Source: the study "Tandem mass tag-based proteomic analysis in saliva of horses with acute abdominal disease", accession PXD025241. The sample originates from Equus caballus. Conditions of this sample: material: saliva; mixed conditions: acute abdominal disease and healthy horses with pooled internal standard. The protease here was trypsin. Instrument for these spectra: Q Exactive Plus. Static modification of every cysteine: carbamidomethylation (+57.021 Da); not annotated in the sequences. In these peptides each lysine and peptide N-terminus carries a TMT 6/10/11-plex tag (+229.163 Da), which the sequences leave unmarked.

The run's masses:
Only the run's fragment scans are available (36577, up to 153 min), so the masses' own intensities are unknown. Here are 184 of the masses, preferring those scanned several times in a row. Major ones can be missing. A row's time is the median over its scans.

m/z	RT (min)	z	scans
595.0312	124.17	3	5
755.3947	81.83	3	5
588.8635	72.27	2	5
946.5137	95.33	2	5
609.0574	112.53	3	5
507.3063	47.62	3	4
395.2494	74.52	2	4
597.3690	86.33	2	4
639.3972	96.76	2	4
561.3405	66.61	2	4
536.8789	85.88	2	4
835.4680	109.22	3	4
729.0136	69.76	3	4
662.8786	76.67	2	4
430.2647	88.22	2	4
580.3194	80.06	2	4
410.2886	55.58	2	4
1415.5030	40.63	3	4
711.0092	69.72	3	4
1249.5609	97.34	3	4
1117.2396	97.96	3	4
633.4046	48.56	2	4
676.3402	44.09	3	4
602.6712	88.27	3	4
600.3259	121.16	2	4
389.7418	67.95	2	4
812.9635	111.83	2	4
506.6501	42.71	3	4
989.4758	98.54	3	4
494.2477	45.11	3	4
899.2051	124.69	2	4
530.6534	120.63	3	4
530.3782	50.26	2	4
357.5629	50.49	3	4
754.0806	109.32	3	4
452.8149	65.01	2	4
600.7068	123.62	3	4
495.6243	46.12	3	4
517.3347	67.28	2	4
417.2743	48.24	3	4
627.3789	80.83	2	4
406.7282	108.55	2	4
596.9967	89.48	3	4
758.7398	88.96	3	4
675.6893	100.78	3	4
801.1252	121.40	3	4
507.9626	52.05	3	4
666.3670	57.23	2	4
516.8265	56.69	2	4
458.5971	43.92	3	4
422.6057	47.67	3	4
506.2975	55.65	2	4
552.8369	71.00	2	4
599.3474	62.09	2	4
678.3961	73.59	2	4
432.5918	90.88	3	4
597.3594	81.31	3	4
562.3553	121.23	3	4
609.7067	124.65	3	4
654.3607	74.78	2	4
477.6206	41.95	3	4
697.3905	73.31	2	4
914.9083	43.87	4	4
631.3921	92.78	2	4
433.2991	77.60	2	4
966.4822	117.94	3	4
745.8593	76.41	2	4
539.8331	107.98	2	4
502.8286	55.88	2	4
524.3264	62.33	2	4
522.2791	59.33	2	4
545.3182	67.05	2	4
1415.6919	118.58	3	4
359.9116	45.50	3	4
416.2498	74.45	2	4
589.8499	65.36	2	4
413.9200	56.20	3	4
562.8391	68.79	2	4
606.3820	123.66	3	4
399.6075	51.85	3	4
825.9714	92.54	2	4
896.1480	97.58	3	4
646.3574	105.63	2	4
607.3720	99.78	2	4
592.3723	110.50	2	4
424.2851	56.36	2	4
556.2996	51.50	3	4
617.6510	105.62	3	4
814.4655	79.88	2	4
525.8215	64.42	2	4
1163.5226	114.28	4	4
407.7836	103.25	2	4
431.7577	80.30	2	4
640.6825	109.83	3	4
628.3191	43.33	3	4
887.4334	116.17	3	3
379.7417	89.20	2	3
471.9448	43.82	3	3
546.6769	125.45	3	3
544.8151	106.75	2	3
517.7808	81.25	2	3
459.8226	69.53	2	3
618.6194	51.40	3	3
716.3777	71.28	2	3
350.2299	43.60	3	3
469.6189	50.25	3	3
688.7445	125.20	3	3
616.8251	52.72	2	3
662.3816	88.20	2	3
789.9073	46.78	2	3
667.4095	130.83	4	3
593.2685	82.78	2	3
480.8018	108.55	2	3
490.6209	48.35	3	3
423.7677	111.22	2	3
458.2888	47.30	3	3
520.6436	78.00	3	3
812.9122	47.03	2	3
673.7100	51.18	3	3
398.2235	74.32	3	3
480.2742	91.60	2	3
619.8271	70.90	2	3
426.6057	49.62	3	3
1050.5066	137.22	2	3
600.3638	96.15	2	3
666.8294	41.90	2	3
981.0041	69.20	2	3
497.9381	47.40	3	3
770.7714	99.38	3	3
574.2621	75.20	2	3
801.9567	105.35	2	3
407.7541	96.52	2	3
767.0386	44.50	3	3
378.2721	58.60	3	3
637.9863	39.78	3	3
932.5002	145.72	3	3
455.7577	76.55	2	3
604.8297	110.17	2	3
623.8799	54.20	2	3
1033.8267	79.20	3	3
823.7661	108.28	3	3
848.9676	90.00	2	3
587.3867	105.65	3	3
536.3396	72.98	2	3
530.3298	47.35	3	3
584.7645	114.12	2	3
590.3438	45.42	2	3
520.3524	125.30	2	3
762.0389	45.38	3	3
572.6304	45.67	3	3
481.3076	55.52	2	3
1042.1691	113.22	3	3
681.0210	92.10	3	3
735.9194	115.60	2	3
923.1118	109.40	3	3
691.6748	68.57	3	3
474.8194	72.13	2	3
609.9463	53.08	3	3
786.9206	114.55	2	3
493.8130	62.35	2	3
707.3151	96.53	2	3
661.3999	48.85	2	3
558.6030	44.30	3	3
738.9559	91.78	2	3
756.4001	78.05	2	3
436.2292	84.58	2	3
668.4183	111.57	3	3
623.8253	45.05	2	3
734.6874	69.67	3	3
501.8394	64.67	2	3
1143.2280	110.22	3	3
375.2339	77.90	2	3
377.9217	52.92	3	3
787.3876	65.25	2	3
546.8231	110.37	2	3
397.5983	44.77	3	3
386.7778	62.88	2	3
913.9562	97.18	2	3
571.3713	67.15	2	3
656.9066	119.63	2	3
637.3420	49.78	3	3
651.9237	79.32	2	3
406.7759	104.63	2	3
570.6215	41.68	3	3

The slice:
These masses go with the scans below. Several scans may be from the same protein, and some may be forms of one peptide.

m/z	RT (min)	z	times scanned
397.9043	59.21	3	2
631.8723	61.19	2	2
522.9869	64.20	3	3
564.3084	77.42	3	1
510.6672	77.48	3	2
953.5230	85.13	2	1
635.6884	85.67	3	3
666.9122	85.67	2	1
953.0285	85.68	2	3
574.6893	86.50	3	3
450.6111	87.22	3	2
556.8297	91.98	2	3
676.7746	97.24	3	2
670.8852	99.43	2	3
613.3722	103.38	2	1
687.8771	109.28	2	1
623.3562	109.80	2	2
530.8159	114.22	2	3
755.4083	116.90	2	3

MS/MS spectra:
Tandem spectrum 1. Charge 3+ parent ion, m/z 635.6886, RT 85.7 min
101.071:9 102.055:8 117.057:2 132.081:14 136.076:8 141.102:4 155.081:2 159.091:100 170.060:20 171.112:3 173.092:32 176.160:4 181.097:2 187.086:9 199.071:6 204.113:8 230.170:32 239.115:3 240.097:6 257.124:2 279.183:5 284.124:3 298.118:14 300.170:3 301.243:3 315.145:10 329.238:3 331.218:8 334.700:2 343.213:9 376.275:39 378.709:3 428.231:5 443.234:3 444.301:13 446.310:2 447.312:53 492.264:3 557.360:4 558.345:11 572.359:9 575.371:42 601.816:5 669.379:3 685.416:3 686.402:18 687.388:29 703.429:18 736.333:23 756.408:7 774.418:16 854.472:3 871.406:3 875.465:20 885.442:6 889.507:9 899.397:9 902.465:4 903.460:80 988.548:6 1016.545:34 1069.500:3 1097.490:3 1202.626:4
Best candidate: TIQDSEIWQQAK
Confidence: high
Alternatives: -
Fragment assignments: 101.071 is Imm-Q | 102.055 is Imm-E | 159.091 is Imm-W | 230.170 is tag ion | 257.124 is internal QQ | 300.170 is internal IW | 315.145 is internal WQ | 331.218 is b1+ | 376.275 is y1+ | 428.231 is internal IWQ | 444.301 is b2+ | 447.312 is y2+ | 557.360 is y3-H2O+ | 558.345 is y3-NH3+ | 572.359 is b3+ | 575.371 is y3+ | 669.379 is b4-H2O+ | 685.416 is y4-H2O+ | 686.402 is y4-NH3+ | 687.388 is b4+ | 703.429 is y4+ | 756.408 is b5-H2O+ | 774.418 is b5+ | 875.465 is a6+ | 885.442 is b6-H2O+ | 889.507 is y5+ | 903.460 is b6+ | 988.548 is a7+ | 1016.545 is b7+ | 1202.626 is b8+

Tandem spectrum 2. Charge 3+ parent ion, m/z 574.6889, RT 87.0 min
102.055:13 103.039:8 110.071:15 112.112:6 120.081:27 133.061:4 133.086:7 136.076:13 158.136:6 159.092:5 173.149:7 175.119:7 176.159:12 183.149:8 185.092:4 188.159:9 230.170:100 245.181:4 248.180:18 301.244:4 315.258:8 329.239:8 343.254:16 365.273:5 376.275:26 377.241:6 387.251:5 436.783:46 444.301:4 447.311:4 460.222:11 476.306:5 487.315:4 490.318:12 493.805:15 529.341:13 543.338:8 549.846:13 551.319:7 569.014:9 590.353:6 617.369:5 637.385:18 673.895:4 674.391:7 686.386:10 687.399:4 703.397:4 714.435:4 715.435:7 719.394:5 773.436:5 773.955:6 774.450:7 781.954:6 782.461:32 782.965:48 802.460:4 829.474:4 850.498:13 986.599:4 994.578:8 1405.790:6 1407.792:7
Best candidate: GKLDNVFNK
Confidence: high
Alternatives: -
Fragment assignments: 120.081 is Imm-F | 230.170 is tag ion | 376.275 is y1+ | 436.783 is b4++ | 490.318 is y2+ | 493.805 is b5++ | 543.338 is b6++ | 569.014 is precursor-NH3+++ | 637.385 is y3+ | 673.895 is b8++ | 850.498 is y5+ | 986.599 is b5+

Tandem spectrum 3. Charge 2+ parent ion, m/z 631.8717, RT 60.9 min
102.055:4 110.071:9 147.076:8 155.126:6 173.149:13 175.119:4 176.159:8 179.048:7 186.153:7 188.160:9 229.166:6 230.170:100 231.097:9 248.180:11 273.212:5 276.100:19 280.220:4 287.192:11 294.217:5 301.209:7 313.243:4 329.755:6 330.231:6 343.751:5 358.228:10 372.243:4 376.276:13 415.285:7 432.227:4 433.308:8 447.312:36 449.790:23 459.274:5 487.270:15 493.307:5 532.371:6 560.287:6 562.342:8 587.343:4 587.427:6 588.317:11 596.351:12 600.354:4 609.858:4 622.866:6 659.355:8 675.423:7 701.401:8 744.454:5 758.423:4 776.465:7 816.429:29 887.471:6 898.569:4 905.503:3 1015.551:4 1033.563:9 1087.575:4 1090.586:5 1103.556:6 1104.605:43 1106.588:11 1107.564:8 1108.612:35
Best candidate: GAETIDKA
Confidence: high
Alternatives: -
Fragment assignments: 102.055 is Imm-E | 230.170 is tag ion | 287.192 is b1+ | 330.231 is a2+ | 358.228 is b2+ | 447.312 is y2+ | 459.274 is a3+ | 487.270 is b3+ | 562.342 is y3+ | 587.343 is b7++ | 588.317 is b4+ | 622.866 is precursor-H2O++ | 675.423 is y4+ | 701.401 is b5+ | 776.465 is y5+ | 816.429 is b6+ | 905.503 is y6+

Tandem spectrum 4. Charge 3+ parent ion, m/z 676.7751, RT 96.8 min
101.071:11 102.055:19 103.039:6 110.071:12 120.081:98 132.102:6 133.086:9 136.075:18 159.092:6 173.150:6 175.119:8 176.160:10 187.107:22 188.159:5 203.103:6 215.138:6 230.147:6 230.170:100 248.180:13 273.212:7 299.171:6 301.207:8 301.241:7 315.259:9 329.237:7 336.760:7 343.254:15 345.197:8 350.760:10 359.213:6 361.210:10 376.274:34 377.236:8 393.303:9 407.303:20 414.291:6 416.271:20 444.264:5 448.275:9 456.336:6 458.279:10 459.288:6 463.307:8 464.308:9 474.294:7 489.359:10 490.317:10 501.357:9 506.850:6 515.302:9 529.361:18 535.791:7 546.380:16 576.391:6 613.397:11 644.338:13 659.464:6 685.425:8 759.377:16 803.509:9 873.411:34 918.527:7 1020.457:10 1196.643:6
Best candidate: KILPTVDGSLGLK
Confidence: high
Alternatives: -
Fragment assignments: 230.170 is tag ion | 350.760 is b2++ | 376.274 is y1+ | 407.303 is b3++ | 489.359 is y2+ | 529.361 is y3-NH3+ | 546.380 is y3+ | 613.397 is b7++ | 659.464 is y4+ | 685.425 is b9++ | 803.509 is y6+

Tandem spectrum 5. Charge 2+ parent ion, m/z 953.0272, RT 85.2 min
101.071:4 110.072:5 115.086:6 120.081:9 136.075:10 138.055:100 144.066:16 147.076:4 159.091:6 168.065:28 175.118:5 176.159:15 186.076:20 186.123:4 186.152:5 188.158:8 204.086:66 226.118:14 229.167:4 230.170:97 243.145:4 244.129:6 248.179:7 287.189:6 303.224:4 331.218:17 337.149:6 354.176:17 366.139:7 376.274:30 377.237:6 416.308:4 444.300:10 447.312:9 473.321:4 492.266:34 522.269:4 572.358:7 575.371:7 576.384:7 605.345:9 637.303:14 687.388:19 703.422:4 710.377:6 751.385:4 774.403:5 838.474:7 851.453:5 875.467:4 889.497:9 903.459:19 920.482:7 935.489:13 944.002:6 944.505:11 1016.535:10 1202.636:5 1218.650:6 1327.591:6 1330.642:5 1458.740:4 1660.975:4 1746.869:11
Same neutral mass as scan 1, in a different charge state. Shared peaks include scan 1's b6+, b7+, b8+, y1+, y2+, y3+, y4+ and y5+.
Best candidate: TIQDSEIWQQAK
Confidence: high
Alternatives: -
Fragment assignments: 101.071 is Imm-Q | 159.091 is Imm-W | 230.170 is tag ion | 303.224 is a1+ | 331.218 is b1+ | 376.274 is y1+ | 416.308 is a2+ | 444.300 is b2+ | 447.312 is y2+ | 572.358 is b3+ | 575.371 is y3+ | 687.388 is b4+ | 703.422 is y4+ | 875.467 is a6+ | 889.497 is y5+ | 903.459 is b6+ | 944.505 is precursor-NH3++ | 1016.535 is b7+ | 1202.636 is b8+ | 1218.650 is y8+ | 1458.740 is b10+

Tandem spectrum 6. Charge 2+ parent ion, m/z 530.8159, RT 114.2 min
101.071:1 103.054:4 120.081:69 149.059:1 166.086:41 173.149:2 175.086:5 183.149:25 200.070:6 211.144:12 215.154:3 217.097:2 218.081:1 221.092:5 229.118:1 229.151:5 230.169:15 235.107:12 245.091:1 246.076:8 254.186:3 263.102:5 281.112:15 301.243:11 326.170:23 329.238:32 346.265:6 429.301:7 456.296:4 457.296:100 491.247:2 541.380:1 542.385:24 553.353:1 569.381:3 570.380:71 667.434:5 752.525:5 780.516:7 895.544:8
Best candidate: VQLPLDF
Confidence: high
Alternatives: -
Fragment assignments: 101.071 is Imm-Q | 120.081 is Imm-F | 166.086 is y1+ | 183.149 is internal LP-CO | 211.144 is internal LP | 229.118 is internal LD | 230.169 is tag ion | 263.102 is y2-H2O+ | 281.112 is y2+ | 301.243 is a1+ | 326.170 is internal PLD | 329.238 is b1+ | 429.301 is a2+ | 457.296 is b2+ | 491.247 is y4+ | 542.385 is a3+ | 553.353 is b3-NH3+ | 570.380 is b3+ | 667.434 is b4+ | 752.525 is a5+ | 780.516 is b5+ | 895.544 is b6+

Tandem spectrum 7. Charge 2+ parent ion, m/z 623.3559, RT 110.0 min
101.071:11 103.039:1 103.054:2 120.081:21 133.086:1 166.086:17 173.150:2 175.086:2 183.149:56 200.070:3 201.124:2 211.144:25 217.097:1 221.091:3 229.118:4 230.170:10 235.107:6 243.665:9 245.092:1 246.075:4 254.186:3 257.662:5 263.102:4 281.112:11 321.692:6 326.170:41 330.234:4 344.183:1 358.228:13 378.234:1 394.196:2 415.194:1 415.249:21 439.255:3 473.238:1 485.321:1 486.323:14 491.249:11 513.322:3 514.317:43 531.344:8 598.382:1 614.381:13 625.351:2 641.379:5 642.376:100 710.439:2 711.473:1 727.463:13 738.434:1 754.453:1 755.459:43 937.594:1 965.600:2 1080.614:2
Against scan 6, the neutral mass is about 185.08 Da heavier. The peaks in common include that scan's y1+, y2+ and y4+. Shifted by that mass: that scan's b1+ to 514.317 (b3+ here), b2+ to 642.376 (b4+ here), b3+ to 755.459 (b5+ here), b5+ to 965.600 (b7+ here), b6+ to 1080.614 (b8+ here).
Best candidate: QGVQLPLDF
Confidence: high
Alternatives: -
Fragment assignments: 101.071 is Imm-Q | 120.081 is Imm-F | 166.086 is y1+ | 183.149 is internal LP-CO | 201.124 is internal LD-CO | 211.144 is internal LP | 229.118 is internal LD | 230.170 is tag ion | 263.102 is y2-H2O+ | 281.112 is y2+ | 326.170 is internal PLD | 330.234 is a1+ | 358.228 is b1+ | 394.196 is y3+ | 415.249 is b2+ | 439.255 is internal LPLD | 473.238 is y4-H2O+ | 486.323 is a3+ | 491.249 is y4+ | 514.317 is b3+ | 614.381 is a4+ | 625.351 is b4-NH3+ | 642.376 is b4+ | 727.463 is a5+ | 738.434 is b5-NH3+ | 755.459 is b5+ | 937.594 is a7+ | 965.600 is b7+ | 1080.614 is b8+

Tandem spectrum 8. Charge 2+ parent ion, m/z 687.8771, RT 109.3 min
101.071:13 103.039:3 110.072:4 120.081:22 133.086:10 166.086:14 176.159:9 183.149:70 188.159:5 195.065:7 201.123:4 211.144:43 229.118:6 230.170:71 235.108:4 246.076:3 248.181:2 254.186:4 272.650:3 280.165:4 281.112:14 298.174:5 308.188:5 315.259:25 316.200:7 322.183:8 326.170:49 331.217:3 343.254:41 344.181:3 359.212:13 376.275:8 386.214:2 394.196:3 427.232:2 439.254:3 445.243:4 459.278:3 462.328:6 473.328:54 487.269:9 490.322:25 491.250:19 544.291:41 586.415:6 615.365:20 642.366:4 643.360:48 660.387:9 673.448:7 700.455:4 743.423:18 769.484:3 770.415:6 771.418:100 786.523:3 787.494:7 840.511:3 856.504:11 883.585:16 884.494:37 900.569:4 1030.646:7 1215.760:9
Against scan 7, the neutral mass is about 129.04 Da heavier. Recurring here: that scan's y1+, y2+, y3+ and y4+. Moved by the same mass: that scan's b1+ to 487.269 (b2+ here), b2+ to 544.291 (b3+ here), b3+ to 643.360 (b4+ here), b4+ to 771.418 (b5+ here), b5+ to 884.494 (b6+ here).
Best candidate: EQGVQLPLDF
Confidence: high
Alternatives: -
Fragment assignments: 101.071 is Imm-Q | 120.081 is Imm-F | 166.086 is y1+ | 230.170 is tag ion | 281.112 is y2+ | 326.170 is internal PLD | 331.217 is a1+ | 359.212 is b1+ | 394.196 is y3+ | 439.254 is internal LPLD | 459.278 is a2+ | 487.269 is b2+ | 491.250 is y4+ | 544.291 is b3+ | 615.365 is a4+ | 643.360 is b4+ | 743.423 is a5+ | 771.418 is b5+ | 856.504 is a6+ | 884.494 is b6+

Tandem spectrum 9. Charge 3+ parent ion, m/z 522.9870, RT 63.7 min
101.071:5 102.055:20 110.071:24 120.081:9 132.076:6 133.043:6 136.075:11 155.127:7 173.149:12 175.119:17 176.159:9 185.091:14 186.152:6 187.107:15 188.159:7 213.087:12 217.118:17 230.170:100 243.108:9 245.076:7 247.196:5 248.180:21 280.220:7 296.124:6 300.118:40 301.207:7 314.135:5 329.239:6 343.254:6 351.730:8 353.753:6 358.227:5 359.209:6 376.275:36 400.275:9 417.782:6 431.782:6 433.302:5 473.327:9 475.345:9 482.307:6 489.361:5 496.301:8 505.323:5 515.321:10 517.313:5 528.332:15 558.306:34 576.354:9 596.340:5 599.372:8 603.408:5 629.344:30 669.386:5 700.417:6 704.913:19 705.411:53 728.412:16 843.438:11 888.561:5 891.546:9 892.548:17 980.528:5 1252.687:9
Best candidate: KFQEAEK
Confidence: fairly high
Alternatives: -
Fragment assignments: 101.071 is Imm-Q | 102.055 is Imm-E | 120.081 is Imm-F | 230.170 is tag ion | 376.275 is y1+ | 431.782 is b3++ | 496.301 is b4++ | 505.323 is y2+ | 517.313 is precursor-NH3+++ | 576.354 is y3+ | 596.340 is b6++ | 705.411 is y4+ | 980.528 is y6+

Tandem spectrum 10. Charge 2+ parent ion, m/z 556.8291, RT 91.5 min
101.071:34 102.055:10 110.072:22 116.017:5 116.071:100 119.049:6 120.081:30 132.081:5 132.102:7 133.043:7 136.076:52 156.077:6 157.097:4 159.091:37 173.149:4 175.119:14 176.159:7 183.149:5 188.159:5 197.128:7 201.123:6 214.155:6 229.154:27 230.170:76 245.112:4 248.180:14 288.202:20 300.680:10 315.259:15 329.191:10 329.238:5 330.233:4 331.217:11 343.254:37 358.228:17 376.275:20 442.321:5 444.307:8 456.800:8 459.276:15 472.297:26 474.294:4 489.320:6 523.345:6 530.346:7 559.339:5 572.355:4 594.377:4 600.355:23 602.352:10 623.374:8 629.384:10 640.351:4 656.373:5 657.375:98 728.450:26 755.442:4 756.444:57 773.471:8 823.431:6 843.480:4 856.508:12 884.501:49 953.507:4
Best candidate: LEQGVQLP
Confidence: high
Alternatives: -
Fragment assignments: 101.071 is Imm-Q | 102.055 is Imm-E | 116.071 is y1+ | 157.097 is internal GV | 229.154 is y2+ | 230.170 is tag ion | 315.259 is a1+ | 343.254 is b1+ | 472.297 is b2+ | 572.355 is a3+ | 600.355 is b3+ | 629.384 is a4+ | 640.351 is b4-NH3+ | 657.375 is b4+ | 728.450 is a5+ | 756.444 is b5+ | 856.508 is a6+ | 884.501 is b6+

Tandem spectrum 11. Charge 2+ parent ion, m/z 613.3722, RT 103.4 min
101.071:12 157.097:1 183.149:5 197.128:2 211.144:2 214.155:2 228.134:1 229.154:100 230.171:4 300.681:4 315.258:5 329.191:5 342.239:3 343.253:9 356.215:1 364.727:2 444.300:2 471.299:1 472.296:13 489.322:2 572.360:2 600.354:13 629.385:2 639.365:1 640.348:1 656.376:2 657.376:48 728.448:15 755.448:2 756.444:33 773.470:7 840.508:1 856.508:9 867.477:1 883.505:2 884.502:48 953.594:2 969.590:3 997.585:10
Relative to scan 10, this peptide measures about 113.09 Da heavier. Recurring here: scan 10's b1+, b2+, b3+, b4+, b5+ and b6+. Moved by the same mass: that scan's y1+ to 229.154 (y2+ here), y2+ to 342.239 (y3+ here).
Best candidate: LEQGVQLPL
Confidence: high
Alternatives: -
Fragment assignments: 101.071 is Imm-Q | 157.097 is internal GV | 211.144 is y2-H2O+ | 228.134 is internal VQ | 229.154 is y2+ | 230.171 is tag ion | 315.258 is a1+ | 342.239 is y3+ | 343.253 is b1+ | 444.300 is a2+ | 472.296 is b2+ | 572.360 is a3+ | 600.354 is b3+ | 629.385 is a4+ | 639.365 is b4-H2O+ | 640.348 is b4-NH3+ | 657.376 is b4+ | 728.448 is a5+ | 756.444 is b5+ | 856.508 is a6+ | 867.477 is b6-NH3+ | 884.502 is b6+ | 969.590 is a7+ | 997.585 is b7+

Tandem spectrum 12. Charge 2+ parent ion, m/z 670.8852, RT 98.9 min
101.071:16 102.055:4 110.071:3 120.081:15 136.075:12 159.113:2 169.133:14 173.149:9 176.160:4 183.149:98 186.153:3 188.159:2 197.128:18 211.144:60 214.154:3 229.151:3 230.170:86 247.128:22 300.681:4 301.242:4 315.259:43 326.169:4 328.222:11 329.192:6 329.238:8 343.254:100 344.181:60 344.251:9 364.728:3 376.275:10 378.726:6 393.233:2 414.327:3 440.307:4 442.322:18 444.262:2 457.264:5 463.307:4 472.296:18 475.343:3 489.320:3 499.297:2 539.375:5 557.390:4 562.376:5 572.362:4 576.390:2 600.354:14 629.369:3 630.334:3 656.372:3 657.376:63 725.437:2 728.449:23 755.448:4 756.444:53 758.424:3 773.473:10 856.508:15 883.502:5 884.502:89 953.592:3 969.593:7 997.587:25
Against scan 11, this peptide measures about 115.03 Da heavier. Shared peaks include scan 11's b1+, b2+, b3+, b4+, b5+, b6+ and b7+. Moved by the same mass: scan 11's y2+ to 344.181 (y3+ here), y3+ to 457.264 (y4+ here).
Best candidate: LEQGVQLPLD
Confidence: high
Alternatives: -
Fragment assignments: 101.071 is Imm-Q | 102.055 is Imm-E | 183.149 is internal LP-CO | 211.144 is internal LP | 230.170 is tag ion | 247.128 is y2+ | 315.259 is a1+ | 326.169 is y3-H2O+ | 343.254 is b1+ | 344.181 is y3+ | 457.264 is y4+ | 472.296 is b2+ | 572.362 is a3+ | 600.354 is b3+ | 657.376 is b4+ | 728.449 is a5+ | 756.444 is b5+ | 856.508 is a6+ | 884.502 is b6+ | 969.593 is a7+ | 997.587 is b7+

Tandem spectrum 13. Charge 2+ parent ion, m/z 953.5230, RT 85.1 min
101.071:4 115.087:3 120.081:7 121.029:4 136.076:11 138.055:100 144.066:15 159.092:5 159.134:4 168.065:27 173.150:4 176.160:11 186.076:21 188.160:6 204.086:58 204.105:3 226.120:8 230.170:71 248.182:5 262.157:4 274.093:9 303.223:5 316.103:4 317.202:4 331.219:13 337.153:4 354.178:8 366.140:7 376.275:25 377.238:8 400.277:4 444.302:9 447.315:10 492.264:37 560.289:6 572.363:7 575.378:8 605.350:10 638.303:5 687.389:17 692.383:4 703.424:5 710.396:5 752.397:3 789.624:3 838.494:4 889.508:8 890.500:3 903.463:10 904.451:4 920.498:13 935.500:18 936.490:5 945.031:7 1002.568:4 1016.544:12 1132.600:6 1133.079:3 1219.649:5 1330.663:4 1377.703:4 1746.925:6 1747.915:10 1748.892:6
Best candidate: TIQDSEIWQQAK selected as M+1
Confidence: medium
Alternatives: TIQDSEIWQ(deam)QAK (very low)
Fragment assignments (top candidate): 101.071 is Imm-Q | 159.092 is Imm-W | 230.170 is tag ion | 303.223 is a1+ | 331.219 is b1+ | 376.275 is y1+ | 444.302 is b2+ | 447.315 is y2+ | 572.363 is b3+ | 575.378 is y3+ | 687.389 is b4+ | 703.424 is y4+ | 889.508 is y5+ | 903.463 is b6+ | 1016.544 is b7+ | 1330.663 is b9+

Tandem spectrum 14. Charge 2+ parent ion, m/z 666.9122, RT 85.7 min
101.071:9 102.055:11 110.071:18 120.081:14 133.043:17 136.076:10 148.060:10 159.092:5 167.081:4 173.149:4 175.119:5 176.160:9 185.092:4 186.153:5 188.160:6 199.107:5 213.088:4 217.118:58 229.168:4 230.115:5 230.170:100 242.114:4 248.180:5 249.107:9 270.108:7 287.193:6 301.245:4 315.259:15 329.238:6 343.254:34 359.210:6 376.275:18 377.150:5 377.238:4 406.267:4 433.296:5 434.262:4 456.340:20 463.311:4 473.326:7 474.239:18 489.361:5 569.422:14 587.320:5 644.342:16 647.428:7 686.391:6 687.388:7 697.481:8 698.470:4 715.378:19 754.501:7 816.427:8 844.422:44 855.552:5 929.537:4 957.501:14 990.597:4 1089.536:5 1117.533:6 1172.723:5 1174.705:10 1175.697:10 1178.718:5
Best candidate: LVEN(deam)ALSK
Confidence: low
Alternatives: -
Fragment assignments: 102.055 is Imm-E | 230.170 is tag ion | 315.259 is a1+ | 343.254 is b1+ | 376.275 is y1+ | 463.311 is y2+ | 647.428 is y4+ | 686.391 is b4+

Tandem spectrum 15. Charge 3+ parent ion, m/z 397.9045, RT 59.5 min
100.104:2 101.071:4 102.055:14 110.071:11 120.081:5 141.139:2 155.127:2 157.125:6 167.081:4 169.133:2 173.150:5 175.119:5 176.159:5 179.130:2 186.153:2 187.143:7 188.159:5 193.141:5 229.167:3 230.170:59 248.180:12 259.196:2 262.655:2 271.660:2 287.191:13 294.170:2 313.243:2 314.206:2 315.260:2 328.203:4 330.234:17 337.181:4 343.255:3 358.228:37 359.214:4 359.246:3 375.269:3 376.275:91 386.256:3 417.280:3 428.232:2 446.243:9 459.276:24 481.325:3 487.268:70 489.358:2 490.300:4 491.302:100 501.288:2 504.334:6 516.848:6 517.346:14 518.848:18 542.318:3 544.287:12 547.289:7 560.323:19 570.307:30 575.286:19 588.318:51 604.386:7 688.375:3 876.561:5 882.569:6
Compared with scan 3, this peptide measures about 71.04 Da lighter. Shared peaks include that scan's b1+, b2+, b3+ and b4+. Moved by the same mass: scan 3's y2+ to 376.275 (y1+ here), y3+ to 491.302 (y2+ here), y4+ to 604.386 (y3+ here).
Best candidate: GAETIDK
Confidence: high
Alternatives: -
Fragment assignments: 102.055 is Imm-E | 230.170 is tag ion | 259.196 is a1+ | 287.191 is b1+ | 330.234 is a2+ | 358.228 is b2+ | 359.246 is y1-NH3+ | 376.275 is y1+ | 459.276 is a3+ | 487.268 is b3+ | 491.302 is y2+ | 560.323 is a4+ | 570.307 is b4-H2O+ | 588.318 is b4+ | 604.386 is y3+

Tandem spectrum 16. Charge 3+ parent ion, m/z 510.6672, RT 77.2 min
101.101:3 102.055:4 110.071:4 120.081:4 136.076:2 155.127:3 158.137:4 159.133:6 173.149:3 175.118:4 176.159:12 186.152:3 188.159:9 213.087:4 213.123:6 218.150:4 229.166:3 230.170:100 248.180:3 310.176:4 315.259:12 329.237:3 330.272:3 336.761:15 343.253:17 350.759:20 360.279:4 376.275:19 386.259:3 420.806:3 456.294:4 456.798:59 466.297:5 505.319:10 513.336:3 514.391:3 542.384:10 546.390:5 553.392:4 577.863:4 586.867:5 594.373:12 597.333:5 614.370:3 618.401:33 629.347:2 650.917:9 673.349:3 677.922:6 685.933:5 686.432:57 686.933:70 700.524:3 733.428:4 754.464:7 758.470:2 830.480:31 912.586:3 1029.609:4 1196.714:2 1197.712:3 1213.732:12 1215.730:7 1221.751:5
Best candidate: LKPDLEK
Confidence: high
Alternatives: -
Fragment assignments: 102.055 is Imm-E | 230.170 is tag ion | 315.259 is a1+ | 343.253 is b1+ | 350.759 is b2++ | 376.275 is y1+ | 456.798 is b4++ | 505.319 is y2+ | 513.336 is b5++ | 577.863 is b6++ | 594.373 is y6++ | 618.401 is y3+ | 733.428 is y4+ | 830.480 is y5+ | 912.586 is b4+

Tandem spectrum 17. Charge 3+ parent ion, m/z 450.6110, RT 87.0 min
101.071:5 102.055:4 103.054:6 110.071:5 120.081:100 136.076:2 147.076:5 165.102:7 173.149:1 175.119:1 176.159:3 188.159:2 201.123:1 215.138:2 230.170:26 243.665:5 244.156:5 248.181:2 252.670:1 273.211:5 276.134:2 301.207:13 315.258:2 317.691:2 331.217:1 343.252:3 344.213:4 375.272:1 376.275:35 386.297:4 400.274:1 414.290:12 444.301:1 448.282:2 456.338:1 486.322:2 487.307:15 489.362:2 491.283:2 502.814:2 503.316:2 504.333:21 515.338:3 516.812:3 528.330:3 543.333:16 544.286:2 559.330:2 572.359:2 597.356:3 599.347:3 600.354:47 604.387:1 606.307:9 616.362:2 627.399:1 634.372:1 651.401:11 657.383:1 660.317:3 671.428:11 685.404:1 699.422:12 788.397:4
Best candidate: ALEGVFQK
Confidence: high
Alternatives: -
Fragment assignments: 101.071 is Imm-Q | 102.055 is Imm-E | 120.081 is Imm-F | 230.170 is tag ion | 244.156 is y2-NH3++ | 252.670 is y2++ | 273.211 is a1+ | 276.134 is internal FQ | 301.207 is b1+ | 317.691 is y3-NH3++ | 376.275 is y1+ | 386.297 is a2+ | 414.290 is b2+ | 486.322 is y2-H2O+ | 487.307 is y2-NH3+ | 504.333 is y2+ | 515.338 is a3+ | 543.333 is b3+ | 572.359 is a4+ | 600.354 is b4+ | 634.372 is y3-NH3+ | 651.401 is y3+ | 671.428 is a5+ | 699.422 is b5+

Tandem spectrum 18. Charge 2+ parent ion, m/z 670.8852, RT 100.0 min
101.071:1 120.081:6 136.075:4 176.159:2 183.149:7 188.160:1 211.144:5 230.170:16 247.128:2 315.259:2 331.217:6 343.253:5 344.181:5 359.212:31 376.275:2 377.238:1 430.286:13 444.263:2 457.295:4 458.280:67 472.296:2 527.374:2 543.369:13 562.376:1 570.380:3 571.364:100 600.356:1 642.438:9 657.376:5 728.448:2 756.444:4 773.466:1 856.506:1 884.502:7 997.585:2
Same precursor as scan 12. Shared peaks include that scan's b2+, b3+, b4+, b5+, b6+, b7+, y2+ and y3+.
Best candidate: LEQGVQLPLD
Confidence: fairly high
Alternatives: -
Fragment assignments: 101.071 is Imm-Q | 230.170 is tag ion | 247.128 is y2+ | 315.259 is a1+ | 343.253 is b1+ | 344.181 is y3+ | 472.296 is b2+ | 600.356 is b3+ | 657.376 is b4+ | 728.448 is a5+ | 756.444 is b5+ | 856.506 is a6+ | 884.502 is b6+ | 997.585 is b7+

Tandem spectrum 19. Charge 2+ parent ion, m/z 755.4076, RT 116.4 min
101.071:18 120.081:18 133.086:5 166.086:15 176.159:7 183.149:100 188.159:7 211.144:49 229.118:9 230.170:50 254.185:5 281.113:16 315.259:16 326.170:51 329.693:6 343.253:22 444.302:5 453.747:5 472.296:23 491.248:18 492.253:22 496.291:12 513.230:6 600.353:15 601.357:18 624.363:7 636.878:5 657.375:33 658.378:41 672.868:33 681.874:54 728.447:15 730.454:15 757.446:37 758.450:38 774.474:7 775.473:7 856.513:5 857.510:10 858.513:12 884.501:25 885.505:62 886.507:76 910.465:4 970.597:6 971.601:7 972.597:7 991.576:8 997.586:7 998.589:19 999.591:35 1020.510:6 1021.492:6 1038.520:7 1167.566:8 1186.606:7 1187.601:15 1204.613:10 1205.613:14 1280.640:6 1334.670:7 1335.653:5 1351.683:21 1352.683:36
Compared with scan 12, this peptide measures about 169.04 Da heavier. The peaks in common include that scan's b1+, b2+, b3+, b4+, b6+ and b7+. Shifted by that mass: scan 12's y3+ to 513.230 (y4+ here).
Best candidate: LEQGVQLPLDF with a sodium ion in place of a proton (+21.982 Da) (unlocalised)
Confidence: fairly high
Alternatives: -
Fragment assignments: 101.071 is Imm-Q | 120.081 is Imm-F | 166.086 is y1+ | 230.170 is tag ion | 315.259 is a1+ | 343.253 is b1+ | 444.302 is a2+ | 472.296 is b2+ | 513.230 is y4+ | 600.353 is b3+ | 657.375 is b4+ | 884.501 is b6+ | 910.465 is y8+ | 997.586 is b7+ | 1020.510 is y9-H2O+ | 1021.492 is y9-NH3+ | 1038.520 is y9+ | 1167.566 is y10+

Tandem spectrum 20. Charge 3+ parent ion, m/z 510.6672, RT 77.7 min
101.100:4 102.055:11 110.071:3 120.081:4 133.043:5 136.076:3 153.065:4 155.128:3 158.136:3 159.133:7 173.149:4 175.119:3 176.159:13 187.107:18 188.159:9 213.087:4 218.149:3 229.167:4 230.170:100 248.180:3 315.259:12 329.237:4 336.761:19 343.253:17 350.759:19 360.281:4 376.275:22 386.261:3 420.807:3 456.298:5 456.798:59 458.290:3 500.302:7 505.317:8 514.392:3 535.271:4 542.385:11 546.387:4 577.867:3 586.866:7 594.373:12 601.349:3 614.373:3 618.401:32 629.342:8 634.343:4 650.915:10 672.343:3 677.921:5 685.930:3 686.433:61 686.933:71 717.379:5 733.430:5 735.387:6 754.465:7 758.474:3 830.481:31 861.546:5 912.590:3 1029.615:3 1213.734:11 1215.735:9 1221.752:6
The same precursor as scan 16. The peaks in common include scan 16's b4++, b6++, y1+, y2+, y3+, y4+, y5+ and y6++.
Best candidate: LKPDLEK
Confidence: high
Alternatives: -
Fragment assignments: 102.055 is Imm-E | 230.170 is tag ion | 315.259 is a1+ | 343.253 is b1+ | 350.759 is b2++ | 376.275 is y1+ | 456.798 is b4++ | 505.317 is y2+ | 577.867 is b6++ | 594.373 is y6++ | 618.401 is y3+ | 733.430 is y4+ | 830.481 is y5+ | 912.590 is b4+

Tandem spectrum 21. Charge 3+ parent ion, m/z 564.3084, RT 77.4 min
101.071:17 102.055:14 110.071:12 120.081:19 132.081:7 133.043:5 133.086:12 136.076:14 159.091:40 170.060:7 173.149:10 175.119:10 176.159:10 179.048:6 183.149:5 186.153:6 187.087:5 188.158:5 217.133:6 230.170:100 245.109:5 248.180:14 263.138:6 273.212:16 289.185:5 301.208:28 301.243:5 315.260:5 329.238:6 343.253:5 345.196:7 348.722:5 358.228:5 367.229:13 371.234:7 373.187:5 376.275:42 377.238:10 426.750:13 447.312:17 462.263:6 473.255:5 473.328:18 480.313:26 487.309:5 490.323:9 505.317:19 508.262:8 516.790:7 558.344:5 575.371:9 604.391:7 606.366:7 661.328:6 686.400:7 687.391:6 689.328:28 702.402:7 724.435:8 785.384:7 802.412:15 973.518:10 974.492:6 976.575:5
Against scan 5, the neutral mass is about 214.14 Da lighter. Recurring here: scan 5's y1+, y2+ and y3+. Moved by the same mass: scan 5's b3+ to 358.228 (b1+ here), b4+ to 473.255 (b2+ here), b6+ to 689.328 (b4+ here), b7+ to 802.412 (b5+ here).
Best candidate: QDSEIWQQAK
Confidence: high
Alternatives: -
Fragment assignments: 101.071 is Imm-Q | 102.055 is Imm-E | 159.091 is Imm-W | 230.170 is tag ion | 358.228 is b1+ | 376.275 is y1+ | 447.312 is y2+ | 473.255 is b2+ | 558.344 is y3-NH3+ | 575.371 is y3+ | 686.400 is y4-NH3+ | 689.328 is b4+ | 785.384 is b5-NH3+ | 802.412 is b5+

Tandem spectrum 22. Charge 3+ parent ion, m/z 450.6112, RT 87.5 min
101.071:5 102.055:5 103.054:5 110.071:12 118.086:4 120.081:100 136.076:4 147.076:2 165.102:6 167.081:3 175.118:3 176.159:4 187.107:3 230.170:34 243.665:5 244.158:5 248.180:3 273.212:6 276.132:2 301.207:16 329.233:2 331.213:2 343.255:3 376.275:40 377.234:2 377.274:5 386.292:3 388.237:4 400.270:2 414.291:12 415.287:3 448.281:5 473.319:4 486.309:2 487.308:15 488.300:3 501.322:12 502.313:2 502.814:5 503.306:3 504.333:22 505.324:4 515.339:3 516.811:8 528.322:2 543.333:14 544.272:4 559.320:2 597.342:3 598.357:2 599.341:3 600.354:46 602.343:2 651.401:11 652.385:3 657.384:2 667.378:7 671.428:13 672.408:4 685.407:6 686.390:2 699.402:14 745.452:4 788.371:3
Same precursor as scan 17. Recurring here: that scan's b1+, b2+, b3+, b4+, y1+, y2+ and y3+.
Best candidate: ALEGVFQK
Confidence: high
Alternatives: -
Fragment assignments: 101.071 is Imm-Q | 102.055 is Imm-E | 120.081 is Imm-F | 230.170 is tag ion | 244.158 is y2-NH3++ | 273.212 is a1+ | 276.132 is internal FQ | 301.207 is b1+ | 376.275 is y1+ | 386.292 is a2+ | 414.291 is b2+ | 487.308 is y2-NH3+ | 504.333 is y2+ | 515.339 is a3+ | 543.333 is b3+ | 600.354 is b4+ | 651.401 is y3+

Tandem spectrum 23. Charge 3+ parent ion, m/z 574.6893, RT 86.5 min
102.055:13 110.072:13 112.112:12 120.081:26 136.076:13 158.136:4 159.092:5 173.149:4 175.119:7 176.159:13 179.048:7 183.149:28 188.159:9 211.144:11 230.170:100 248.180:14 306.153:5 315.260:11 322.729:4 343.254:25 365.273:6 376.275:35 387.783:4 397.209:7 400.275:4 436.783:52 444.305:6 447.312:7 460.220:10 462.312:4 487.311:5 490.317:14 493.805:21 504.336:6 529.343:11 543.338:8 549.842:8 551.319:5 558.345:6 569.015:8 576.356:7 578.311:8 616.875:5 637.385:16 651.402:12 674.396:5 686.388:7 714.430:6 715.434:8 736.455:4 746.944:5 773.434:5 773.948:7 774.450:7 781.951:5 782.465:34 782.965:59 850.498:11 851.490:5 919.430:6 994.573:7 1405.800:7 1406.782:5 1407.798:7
The same precursor as scan 2. Recurring here: scan 2's b4++, b5++, b6++, y1+, y2+, y3+ and y5+.
Best candidate: GKLDNVFNK
Confidence: high
Alternatives: -
Fragment assignments: 120.081 is Imm-F | 230.170 is tag ion | 322.729 is b2++ | 376.275 is y1+ | 436.783 is b4++ | 490.317 is y2+ | 493.805 is b5++ | 543.338 is b6++ | 569.015 is precursor-NH3+++ | 616.875 is b7++ | 637.385 is y3+ | 736.455 is y4+ | 850.498 is y5+

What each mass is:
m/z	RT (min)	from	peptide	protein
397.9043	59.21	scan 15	GAETIDK	Parotid secretory protein (Q0PMN3)
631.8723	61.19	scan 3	GAETIDKA	Parotid secretory protein (Q0PMN3)
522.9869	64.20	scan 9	KFQEAEK	Parotid secretory protein (Q0PMN3)
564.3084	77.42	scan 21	QDSEIWQQAK	Parotid secretory protein (Q0PMN3)
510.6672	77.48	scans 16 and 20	LKPDLEK	Parotid secretory protein (Q0PMN3)
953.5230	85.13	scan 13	TIQDSEIWQQAK selected as M+1 (modification uncertain)	Parotid secretory protein (Q0PMN3)
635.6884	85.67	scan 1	TIQDSEIWQQAK	Parotid secretory protein (Q0PMN3)
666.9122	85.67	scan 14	LVEN(deam)ALSK (only a guess)	Parotid secretory protein (Q0PMN3), if the peptide is right
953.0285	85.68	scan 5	TIQDSEIWQQAK	Parotid secretory protein (Q0PMN3)
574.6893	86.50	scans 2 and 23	GKLDNVFNK	Parotid secretory protein (Q0PMN3)
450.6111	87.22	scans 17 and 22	ALEGVFQK	Parotid secretory protein (Q0PMN3)
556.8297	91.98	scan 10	LEQGVQLP	a variant or close relative of Parotid secretory protein (Q0PMN3)
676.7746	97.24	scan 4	KILPTVDGSLGLK	Parotid secretory protein (Q0PMN3)
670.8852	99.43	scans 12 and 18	LEQGVQLPLD	a variant or close relative of Parotid secretory protein (Q0PMN3)
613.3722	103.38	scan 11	LEQGVQLPL	a variant or close relative of Parotid secretory protein (Q0PMN3)
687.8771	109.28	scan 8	EQGVQLPLDF	a variant or close relative of Parotid secretory protein (Q0PMN3)
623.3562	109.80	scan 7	QGVQLPLDF	a variant or close relative of Parotid secretory protein (Q0PMN3)
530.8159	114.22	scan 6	VQLPLDF	a variant or close relative of Parotid secretory protein (Q0PMN3)
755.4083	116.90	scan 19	LEQGVQLPLDF with a sodium ion in place of a proton (+21.982 Da); the site is not settled	a variant or close relative of Parotid secretory protein (Q0PMN3)

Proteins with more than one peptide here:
- Scans 1, 2, 3, 4, 5, 6, 7, 8, 9, 10, 11, 12, 13, 15, 16, 17, 18, 19, 20, 21, 22 and 23: 16 peptides of Parotid secretory protein (Q0PMN3) or of its close relatives. Scan 14 may belong here too.